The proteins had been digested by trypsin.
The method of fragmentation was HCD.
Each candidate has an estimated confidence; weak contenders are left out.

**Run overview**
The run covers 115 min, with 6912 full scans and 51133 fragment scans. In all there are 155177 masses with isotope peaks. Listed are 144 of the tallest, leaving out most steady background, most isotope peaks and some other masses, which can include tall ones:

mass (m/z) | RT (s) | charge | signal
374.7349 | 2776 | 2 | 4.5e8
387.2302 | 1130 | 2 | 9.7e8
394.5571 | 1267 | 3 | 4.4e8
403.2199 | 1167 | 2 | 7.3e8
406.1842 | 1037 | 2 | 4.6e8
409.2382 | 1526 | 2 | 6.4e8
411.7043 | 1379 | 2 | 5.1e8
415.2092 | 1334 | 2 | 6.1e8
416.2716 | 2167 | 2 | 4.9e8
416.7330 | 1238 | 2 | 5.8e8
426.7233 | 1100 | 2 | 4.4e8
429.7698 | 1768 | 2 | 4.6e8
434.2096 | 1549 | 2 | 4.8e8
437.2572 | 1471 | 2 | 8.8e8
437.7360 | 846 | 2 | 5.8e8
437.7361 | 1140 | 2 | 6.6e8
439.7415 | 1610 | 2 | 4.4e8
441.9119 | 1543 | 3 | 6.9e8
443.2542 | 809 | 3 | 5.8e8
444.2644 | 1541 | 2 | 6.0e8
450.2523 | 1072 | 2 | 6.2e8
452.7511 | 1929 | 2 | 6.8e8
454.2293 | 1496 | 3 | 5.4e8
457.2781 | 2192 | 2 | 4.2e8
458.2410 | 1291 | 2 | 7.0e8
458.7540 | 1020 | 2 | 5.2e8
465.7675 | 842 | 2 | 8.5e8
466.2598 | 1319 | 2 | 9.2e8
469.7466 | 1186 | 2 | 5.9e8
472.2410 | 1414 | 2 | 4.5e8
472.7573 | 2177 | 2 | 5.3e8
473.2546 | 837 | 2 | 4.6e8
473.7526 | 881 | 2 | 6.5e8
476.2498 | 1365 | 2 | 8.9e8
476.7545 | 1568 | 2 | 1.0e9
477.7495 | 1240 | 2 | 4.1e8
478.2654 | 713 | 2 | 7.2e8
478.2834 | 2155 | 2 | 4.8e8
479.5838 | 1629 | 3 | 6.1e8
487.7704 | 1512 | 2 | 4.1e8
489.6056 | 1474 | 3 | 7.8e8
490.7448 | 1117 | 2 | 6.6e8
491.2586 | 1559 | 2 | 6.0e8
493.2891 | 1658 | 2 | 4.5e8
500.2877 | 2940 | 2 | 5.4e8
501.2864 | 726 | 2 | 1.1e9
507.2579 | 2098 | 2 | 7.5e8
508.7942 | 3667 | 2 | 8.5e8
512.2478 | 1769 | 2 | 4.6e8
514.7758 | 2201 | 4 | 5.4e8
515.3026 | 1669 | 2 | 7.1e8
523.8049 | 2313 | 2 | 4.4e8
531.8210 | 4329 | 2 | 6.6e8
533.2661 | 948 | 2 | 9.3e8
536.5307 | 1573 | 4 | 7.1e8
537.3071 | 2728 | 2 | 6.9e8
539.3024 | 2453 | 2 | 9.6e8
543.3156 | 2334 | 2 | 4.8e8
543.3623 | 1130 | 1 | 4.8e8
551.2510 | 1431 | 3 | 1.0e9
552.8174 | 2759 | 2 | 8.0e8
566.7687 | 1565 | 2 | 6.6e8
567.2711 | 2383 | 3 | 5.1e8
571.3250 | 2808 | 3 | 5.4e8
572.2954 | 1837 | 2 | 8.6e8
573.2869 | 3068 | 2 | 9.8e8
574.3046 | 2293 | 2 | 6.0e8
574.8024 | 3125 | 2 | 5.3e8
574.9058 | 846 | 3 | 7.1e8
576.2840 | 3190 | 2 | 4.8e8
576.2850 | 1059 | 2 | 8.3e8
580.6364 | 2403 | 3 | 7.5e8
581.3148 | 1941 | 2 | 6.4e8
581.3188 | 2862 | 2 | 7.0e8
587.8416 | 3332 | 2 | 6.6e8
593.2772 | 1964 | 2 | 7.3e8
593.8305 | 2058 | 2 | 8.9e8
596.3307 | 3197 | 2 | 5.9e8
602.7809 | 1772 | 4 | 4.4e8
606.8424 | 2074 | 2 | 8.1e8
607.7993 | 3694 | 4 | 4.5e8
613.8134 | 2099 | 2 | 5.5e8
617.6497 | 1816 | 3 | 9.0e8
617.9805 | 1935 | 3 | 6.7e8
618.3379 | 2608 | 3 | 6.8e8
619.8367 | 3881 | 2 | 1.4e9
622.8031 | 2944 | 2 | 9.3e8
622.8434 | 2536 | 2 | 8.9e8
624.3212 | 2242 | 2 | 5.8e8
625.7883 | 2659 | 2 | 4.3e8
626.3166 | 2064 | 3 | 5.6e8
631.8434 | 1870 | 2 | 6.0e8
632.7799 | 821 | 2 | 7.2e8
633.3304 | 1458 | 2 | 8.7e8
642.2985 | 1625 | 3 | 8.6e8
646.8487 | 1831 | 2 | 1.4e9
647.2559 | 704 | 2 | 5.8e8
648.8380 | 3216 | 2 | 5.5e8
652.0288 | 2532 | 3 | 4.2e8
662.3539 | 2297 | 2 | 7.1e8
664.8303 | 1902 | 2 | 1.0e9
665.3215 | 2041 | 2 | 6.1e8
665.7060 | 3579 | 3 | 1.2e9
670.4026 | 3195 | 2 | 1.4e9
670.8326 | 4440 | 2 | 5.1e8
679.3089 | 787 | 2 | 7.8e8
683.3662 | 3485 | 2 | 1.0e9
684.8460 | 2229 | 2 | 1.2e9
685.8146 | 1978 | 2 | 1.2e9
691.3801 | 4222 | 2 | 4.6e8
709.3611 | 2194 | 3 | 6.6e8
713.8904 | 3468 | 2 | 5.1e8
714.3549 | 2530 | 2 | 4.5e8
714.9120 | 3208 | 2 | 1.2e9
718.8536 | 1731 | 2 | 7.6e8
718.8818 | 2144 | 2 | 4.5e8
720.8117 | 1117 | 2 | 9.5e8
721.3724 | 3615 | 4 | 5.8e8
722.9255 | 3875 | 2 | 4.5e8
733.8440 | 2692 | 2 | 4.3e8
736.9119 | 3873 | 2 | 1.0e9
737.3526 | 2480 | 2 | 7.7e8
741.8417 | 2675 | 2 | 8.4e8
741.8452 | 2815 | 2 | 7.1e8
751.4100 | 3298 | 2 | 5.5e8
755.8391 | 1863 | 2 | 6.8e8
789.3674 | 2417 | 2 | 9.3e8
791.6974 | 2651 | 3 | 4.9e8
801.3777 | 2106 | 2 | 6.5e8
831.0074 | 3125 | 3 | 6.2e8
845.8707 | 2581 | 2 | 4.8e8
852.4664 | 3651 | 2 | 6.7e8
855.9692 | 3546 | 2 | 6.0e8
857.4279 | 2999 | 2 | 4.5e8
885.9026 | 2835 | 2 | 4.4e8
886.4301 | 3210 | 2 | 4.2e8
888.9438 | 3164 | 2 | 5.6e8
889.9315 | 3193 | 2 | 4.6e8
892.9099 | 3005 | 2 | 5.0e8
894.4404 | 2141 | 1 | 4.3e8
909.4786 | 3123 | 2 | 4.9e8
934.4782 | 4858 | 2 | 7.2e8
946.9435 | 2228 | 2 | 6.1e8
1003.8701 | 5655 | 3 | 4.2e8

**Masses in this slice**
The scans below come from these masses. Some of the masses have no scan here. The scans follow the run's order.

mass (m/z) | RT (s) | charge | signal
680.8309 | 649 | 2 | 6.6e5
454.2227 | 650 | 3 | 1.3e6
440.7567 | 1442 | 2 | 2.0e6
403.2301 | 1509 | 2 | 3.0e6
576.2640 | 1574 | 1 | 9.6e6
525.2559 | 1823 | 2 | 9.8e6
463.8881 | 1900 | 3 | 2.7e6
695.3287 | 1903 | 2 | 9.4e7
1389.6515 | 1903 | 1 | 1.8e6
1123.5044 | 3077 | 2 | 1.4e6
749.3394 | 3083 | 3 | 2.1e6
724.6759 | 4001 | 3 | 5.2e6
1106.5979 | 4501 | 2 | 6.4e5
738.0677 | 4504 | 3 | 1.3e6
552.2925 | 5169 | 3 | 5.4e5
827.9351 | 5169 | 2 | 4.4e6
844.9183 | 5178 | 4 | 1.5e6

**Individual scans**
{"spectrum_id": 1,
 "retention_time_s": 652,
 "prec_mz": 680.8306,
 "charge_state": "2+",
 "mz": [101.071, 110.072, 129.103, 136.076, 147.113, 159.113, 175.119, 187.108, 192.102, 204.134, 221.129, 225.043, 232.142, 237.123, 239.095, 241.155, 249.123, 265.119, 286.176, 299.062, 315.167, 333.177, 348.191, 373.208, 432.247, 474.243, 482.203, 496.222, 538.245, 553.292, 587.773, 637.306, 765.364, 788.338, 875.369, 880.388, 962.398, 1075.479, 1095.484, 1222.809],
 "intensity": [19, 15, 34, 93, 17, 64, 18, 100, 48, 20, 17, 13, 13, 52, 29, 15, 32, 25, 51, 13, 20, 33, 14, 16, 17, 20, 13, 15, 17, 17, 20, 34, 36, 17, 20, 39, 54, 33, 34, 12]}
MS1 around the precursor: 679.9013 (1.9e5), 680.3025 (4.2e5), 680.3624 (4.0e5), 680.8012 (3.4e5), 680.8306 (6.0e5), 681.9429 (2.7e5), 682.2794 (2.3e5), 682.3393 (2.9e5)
Assigned peaks:
187.108,b2
159.113,a2
962.398,y8
286.176,b3
129.103,y1-18
637.306,y11^2
1075.479,y9
875.369,y7
587.773,y10^2
101.071,immonium Q
147.113,y1
538.245,y9^2
788.338,y6
110.072,immonium H
Candidates:
* SVVLSSHQESC[+57.0215]K	very strong, 99%
Probable co-eluting peptide: YTSQDQYNQGR (2+), giving y1 175.119, y2 232.142, b2 265.119, y4 474.243, y6 765.364, y7 880.388, y9 1095.484

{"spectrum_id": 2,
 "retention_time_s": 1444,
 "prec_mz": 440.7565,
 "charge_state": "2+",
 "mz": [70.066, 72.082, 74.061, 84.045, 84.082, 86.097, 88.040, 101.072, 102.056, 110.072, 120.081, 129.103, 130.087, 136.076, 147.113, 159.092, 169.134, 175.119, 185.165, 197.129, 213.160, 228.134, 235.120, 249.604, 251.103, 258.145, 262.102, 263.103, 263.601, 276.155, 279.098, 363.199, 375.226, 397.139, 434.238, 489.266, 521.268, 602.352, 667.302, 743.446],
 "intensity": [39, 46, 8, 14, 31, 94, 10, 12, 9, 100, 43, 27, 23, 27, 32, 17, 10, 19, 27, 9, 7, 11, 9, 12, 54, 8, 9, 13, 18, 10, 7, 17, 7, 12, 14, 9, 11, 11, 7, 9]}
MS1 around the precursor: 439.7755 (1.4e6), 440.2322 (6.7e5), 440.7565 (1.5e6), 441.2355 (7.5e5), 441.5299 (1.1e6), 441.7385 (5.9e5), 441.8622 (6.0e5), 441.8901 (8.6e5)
Assigned peaks:
110.072,immonium H
86.097,immonium L/I
72.082,immonium V
70.066,immonium P
147.113,y1
84.082,immonium K-17
185.165,internal-VL-28
129.103,y1-18
130.087,y1-17
159.092,immonium W
434.238,y3
169.134,internal-PV-28
743.446,y6
197.129,internal-PV
235.120,b2
74.061,immonium T
213.160,internal-VL
Candidates:
* HPVLTWK	strong, 95%

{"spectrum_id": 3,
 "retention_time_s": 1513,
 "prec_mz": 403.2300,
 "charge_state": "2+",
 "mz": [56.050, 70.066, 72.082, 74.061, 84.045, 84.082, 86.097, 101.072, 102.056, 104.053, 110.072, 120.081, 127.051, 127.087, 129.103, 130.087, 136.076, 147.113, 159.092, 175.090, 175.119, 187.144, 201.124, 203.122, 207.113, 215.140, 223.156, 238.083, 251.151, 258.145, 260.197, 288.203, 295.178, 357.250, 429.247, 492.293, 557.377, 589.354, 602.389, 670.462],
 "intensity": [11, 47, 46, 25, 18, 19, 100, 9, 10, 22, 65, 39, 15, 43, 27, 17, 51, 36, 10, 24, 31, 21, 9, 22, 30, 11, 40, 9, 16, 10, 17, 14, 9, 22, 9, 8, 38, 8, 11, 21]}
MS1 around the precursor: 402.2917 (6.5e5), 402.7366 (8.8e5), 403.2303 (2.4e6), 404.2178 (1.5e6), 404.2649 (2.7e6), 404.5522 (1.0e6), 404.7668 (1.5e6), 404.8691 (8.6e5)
Assigned peaks:
86.097,immonium L/I
70.066,immonium P
72.082,immonium V
147.113,y1
129.103,y1-18
74.061,immonium T
357.250,y3
104.053,immonium M
84.082,immonium K-17
260.197,y2
130.087,y1-17
Candidates:
* M[+15.9949]TTVPLK	weak, 55%

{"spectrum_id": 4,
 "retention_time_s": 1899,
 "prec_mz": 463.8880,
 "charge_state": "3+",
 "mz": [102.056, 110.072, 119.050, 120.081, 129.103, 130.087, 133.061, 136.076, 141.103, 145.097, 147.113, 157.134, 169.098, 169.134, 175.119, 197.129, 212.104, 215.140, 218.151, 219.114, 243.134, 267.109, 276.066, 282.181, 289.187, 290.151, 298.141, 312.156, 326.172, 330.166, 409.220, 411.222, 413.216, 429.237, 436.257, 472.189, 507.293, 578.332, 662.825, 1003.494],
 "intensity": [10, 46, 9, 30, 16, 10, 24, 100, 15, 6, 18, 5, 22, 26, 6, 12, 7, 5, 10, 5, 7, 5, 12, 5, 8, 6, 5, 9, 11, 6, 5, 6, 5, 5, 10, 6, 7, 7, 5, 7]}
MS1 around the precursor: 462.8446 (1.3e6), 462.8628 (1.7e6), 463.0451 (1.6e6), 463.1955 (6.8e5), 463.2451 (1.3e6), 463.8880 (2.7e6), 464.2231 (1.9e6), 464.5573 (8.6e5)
Assigned peaks:
120.081,immonium F
147.113,y1
129.103,y1-18
276.066,b2
326.172,internal-PVE
218.151,y2
436.257,y4
102.056,immonium E
130.087,y1-17
289.187,y3
507.293,y5
578.332,y6
290.151,internal-AAF
145.097,y3^2
472.189,b4
Candidates:
* DC[+57.0215]PVEPNAAFAAK	very strong, 99%

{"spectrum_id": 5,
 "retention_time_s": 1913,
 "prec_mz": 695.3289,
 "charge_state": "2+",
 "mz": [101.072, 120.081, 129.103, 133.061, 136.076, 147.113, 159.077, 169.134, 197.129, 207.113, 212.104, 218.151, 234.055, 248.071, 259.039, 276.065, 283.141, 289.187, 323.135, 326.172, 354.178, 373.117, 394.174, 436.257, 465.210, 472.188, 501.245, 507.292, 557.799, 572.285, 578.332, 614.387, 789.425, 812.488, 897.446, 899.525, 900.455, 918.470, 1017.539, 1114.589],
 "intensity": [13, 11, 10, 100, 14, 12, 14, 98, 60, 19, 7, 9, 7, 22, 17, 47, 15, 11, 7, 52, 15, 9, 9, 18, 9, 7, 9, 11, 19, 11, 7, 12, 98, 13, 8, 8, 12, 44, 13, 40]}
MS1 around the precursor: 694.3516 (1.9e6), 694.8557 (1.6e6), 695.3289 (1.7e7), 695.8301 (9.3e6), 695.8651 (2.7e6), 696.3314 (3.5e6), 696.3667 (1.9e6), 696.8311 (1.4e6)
The same neutral mass as scan 4, in a different charge state and at about the same time. The peaks in common include that scan's b2, b4, y1, y2, y3, y4, y5 and y6.
Assigned peaks:
169.134,internal-PV-28
789.425,y8
197.129,internal-PV
326.172,internal-PVE
276.065,b2
918.470,y9
1114.589,y11
248.071,a2
557.799,y11^2
436.257,y4
283.141,internal-PNA
354.178,internal-PNAA
1017.539,y10
900.455,y9-18
147.113,y1
572.285,internal-PNAAFA
289.187,y3
507.292,y5
120.081,immonium F
129.103,y1-18
501.245,internal-PNAAF
218.151,y2
373.117,b3
578.332,y6
212.104,internal-PN
472.188,b4
Candidates:
* DC[+57.0215]PVEPNAAFAAK	very strong, 99%

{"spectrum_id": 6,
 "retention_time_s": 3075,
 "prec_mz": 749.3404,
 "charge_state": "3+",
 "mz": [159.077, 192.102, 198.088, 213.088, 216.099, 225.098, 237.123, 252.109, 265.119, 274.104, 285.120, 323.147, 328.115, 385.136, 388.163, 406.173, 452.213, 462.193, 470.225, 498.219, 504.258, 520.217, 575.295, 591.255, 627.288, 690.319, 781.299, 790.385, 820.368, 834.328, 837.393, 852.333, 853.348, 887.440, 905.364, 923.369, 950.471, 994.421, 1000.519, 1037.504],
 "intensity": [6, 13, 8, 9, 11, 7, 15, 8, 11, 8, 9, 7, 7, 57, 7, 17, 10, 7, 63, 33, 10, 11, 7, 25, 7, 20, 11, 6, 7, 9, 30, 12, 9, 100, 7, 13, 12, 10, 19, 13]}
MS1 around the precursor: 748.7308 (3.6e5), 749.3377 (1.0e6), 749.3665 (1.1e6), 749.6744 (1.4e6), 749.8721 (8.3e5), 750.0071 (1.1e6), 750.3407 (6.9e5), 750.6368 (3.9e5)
Assigned peaks:
837.393,y7
591.255,y5
690.319,y6
406.173,y3
237.123,a2
1037.504,y9
923.369,b10
950.471,y8
852.333,b9
781.299,b8
265.119,b2
520.217,y4
994.421,b11
834.328,b9-18
274.104,internal-TGD
905.364,b10-18
388.163,y3-18
323.147,internal-ANH
820.368,y7-17
Candidates:
* YTGDASADAAASQSLFVANHSY	very strong, 99%

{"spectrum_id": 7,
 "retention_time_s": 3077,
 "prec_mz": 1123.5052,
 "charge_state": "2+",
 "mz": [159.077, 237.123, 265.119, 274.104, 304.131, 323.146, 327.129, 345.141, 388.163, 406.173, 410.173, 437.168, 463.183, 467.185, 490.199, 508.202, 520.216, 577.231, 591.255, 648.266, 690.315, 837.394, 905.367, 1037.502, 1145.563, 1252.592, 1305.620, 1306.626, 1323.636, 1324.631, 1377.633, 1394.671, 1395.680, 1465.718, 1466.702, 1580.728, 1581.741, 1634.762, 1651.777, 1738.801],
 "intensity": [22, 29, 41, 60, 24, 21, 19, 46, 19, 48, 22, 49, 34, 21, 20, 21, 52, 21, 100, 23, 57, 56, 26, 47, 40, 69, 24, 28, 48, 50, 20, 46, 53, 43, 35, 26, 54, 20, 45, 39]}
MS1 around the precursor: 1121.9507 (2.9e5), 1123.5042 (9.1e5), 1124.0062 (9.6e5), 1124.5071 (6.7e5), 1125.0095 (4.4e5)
Same neutral mass as scan 6, at another charge and at about the same time. The peaks in common include scan 6's b2, y3, y4, y5, y6, y7 and y9.
Assigned peaks:
591.255,y5
1252.592,y11
274.104,internal-TGD
690.315,y6
837.394,y7
1395.680,y13 M+1
520.216,y4
1324.631,y12 M+1
437.168,b4
1323.636,y12
406.173,y3
1037.502,y9
1394.671,y13
345.141,internal-TGDA
1651.777,y16
1465.718,y14
265.119,b2
1738.801,y17
237.123,a2
1306.626,y12-17
1580.728,y15
905.367,b10-18
304.131,b3-18
1305.620,y12-18
648.266,b7-18
159.077,internal-TG
577.231,b6-18
323.146,internal-ANH
508.202,b5
1377.633,y13-17
1634.762,y16-17
490.199,b5-18
388.163,y3-18
Candidates:
* YTGDASADAAASQSLFVANHSY	very strong, 99%

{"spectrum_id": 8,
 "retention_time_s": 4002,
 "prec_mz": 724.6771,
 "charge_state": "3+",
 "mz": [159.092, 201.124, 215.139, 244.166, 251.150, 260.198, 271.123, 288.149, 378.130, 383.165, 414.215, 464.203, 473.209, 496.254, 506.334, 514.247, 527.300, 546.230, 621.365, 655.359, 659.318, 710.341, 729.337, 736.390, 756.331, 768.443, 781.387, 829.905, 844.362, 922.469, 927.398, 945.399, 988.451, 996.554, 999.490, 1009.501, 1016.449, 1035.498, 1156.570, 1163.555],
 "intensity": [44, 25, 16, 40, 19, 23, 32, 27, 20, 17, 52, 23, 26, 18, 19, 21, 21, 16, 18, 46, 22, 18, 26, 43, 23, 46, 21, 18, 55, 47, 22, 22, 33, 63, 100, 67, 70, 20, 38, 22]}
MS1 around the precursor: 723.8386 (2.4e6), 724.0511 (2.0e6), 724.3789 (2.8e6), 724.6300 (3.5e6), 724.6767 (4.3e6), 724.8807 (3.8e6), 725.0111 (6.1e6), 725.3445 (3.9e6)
Assigned peaks:
1016.449,b9
1009.501,y8
844.362,b7
922.469,y7
159.092,immonium W
736.390,y6
1156.570,y9
988.451,a9
271.123,b2-17
288.149,b2
473.209,b8^2
729.337,b6
464.203,b8-18^2
260.198,y2
927.398,b8-18
514.247,b4
378.130,internal-DDF
506.334,y4
621.365,y5
496.254,y8-18^2
Candidates:
* MRPESQDTAFSWDDFVLK	very strong, 99%

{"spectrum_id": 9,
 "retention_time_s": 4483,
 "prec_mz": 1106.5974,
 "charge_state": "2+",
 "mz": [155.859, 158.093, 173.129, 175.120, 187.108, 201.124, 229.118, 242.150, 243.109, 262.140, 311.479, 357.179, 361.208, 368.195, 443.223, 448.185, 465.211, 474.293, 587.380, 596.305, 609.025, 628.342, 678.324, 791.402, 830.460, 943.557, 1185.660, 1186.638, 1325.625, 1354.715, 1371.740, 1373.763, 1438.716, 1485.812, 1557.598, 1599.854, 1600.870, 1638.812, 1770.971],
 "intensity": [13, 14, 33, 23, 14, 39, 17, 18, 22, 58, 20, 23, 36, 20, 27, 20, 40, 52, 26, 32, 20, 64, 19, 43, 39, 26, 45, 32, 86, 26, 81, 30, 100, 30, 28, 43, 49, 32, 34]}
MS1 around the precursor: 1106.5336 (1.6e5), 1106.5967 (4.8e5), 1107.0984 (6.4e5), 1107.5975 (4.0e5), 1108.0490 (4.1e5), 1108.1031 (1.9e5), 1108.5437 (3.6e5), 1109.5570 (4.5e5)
Assigned peaks:
1371.740,y12
262.140,y2
474.293,y4
1600.870,y14 M+1
1185.660,y10
1599.854,y14
830.460,y7
201.124,b2
361.208,y3
173.129,a2
596.305,b7-17
443.223,b5
587.380,y5
1354.715,y12-17
943.557,y8
357.179,internal-LNE
243.109,internal-NQ
242.150,internal-QL
229.118,internal-LD
187.108,internal-SV
Candidates:
* SIGNAGLDISVNQLNEIIVDK	very strong, 99%

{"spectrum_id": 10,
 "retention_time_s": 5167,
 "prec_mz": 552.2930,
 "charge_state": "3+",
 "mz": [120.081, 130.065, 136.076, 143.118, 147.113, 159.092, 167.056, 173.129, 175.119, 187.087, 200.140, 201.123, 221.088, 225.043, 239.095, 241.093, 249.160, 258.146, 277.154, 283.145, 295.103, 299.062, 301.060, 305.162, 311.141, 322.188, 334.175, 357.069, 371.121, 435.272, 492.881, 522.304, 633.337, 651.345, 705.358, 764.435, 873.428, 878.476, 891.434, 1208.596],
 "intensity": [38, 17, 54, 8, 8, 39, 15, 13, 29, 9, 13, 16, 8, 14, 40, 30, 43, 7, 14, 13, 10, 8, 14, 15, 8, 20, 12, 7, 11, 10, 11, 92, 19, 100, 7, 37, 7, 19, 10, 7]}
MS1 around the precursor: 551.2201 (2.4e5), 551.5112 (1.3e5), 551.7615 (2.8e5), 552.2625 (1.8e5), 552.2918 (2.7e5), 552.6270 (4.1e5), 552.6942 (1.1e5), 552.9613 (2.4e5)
Assigned peaks:
651.345,y5
522.304,y4
136.076,immonium Y
249.160,a2
159.092,immonium W
120.081,immonium F
764.435,y6
175.119,y1
322.188,y2
878.476,y7
633.337,y5-18
201.123,internal-LS
305.162,y2-17
277.154,b2
173.129,internal-LS-28
334.175,b3
891.434,b8
435.272,y3
1208.596,y10
258.146,internal-GLS
873.428,b8-18
Candidates:
* IYGLSGWNIESLFR	very strong, 99%

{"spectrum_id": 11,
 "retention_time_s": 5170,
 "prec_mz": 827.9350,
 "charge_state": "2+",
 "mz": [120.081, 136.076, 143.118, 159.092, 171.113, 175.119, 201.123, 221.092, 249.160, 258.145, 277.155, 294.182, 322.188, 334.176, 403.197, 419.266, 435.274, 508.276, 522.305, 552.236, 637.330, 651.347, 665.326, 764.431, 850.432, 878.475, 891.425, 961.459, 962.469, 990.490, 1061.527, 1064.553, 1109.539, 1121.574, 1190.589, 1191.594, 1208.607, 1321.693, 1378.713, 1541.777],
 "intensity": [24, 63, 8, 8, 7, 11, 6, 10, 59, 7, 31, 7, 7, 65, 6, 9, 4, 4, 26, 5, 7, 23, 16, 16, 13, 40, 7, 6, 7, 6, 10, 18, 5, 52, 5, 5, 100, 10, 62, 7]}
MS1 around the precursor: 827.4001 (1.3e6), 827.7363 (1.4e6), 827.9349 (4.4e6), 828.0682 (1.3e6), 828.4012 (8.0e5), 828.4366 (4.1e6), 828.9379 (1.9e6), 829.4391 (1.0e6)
The same neutral mass as scan 10, at another charge and at about the same time. The peaks in common include that scan's y1, y2, y3, y4, y5, y6, y7 and y10.
Assigned peaks:
1208.607,y10
334.176,b3
136.076,immonium Y
1378.713,y12
249.160,a2
1121.574,y9
878.475,y7
277.155,b2
522.305,y4
120.081,immonium F
651.347,y5
1064.553,y8
764.431,y6
175.119,y1
1321.693,y11
221.092,internal-YG
159.092,immonium W
143.118,internal-GL-28
1541.777,y13
171.113,internal-GL
322.188,y2
258.145,internal-GLS
201.123,internal-LS
1191.594,y10-18 M+1
1190.589,y10-18
435.274,y3
Candidates:
* IYGLSGWNIESLFR	very strong, 99%
Probable co-eluting peptide: GELDHLPEVAFYMQGGIDDVFK (3+), giving y2 294.182, y4 508.276, b6 665.326, y8 850.432, b8 891.425, b9 990.490, b10 1061.527

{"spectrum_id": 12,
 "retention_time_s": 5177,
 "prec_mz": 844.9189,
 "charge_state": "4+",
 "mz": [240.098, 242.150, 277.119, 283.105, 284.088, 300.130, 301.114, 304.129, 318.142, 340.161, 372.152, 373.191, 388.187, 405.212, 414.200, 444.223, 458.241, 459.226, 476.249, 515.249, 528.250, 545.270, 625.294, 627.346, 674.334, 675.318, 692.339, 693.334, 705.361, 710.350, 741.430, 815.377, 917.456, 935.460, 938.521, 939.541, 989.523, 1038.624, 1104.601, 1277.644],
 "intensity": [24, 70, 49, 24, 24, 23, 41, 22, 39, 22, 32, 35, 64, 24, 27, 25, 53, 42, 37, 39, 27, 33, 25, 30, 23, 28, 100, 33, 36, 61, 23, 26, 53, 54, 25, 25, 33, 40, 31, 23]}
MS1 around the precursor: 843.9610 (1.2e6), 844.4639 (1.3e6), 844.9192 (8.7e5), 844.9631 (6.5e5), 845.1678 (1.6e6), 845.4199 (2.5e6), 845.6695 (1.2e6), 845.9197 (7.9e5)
Assigned peaks:
692.339,b6-18
242.150,b2
388.187,b3-17
710.350,b6
935.460,b8
458.241,b4-18
917.456,b8-18
459.226,b4-17
301.114,y3-17
318.142,y3
515.249,y5-17
476.249,b4
545.270,b5-18
372.152,internal-QQD
414.200,y4-17
444.223,internal-PQFA
405.212,b3
300.130,y3-18
Candidates:
* QIYASFPQFAQQDGIDEHLTSVLQQTLNGQ	weak, 60%

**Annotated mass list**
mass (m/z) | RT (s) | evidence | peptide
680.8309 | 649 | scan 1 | SVVLSSHQESC[+57.0215]K
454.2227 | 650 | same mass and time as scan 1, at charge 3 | SVVLSSHQESC[+57.0215]K
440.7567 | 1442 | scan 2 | HPVLTWK
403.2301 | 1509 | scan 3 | M[+15.9949]TTVPLK (uncertain)
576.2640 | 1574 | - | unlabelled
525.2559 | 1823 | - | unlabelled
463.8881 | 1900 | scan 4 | DC[+57.0215]PVEPNAAFAAK
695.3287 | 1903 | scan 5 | DC[+57.0215]PVEPNAAFAAK
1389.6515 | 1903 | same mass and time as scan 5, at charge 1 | DC[+57.0215]PVEPNAAFAAK
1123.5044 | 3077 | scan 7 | YTGDASADAAASQSLFVANHSY
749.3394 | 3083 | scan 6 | YTGDASADAAASQSLFVANHSY
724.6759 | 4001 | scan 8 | MRPESQDTAFSWDDFVLK
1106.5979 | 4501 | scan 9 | SIGNAGLDISVNQLNEIIVDK
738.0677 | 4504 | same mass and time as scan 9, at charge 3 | SIGNAGLDISVNQLNEIIVDK
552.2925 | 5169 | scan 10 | IYGLSGWNIESLFR
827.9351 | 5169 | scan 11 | IYGLSGWNIESLFR
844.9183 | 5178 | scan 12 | QIYASFPQFAQQDGIDEHLTSVLQQTLNGQ (uncertain)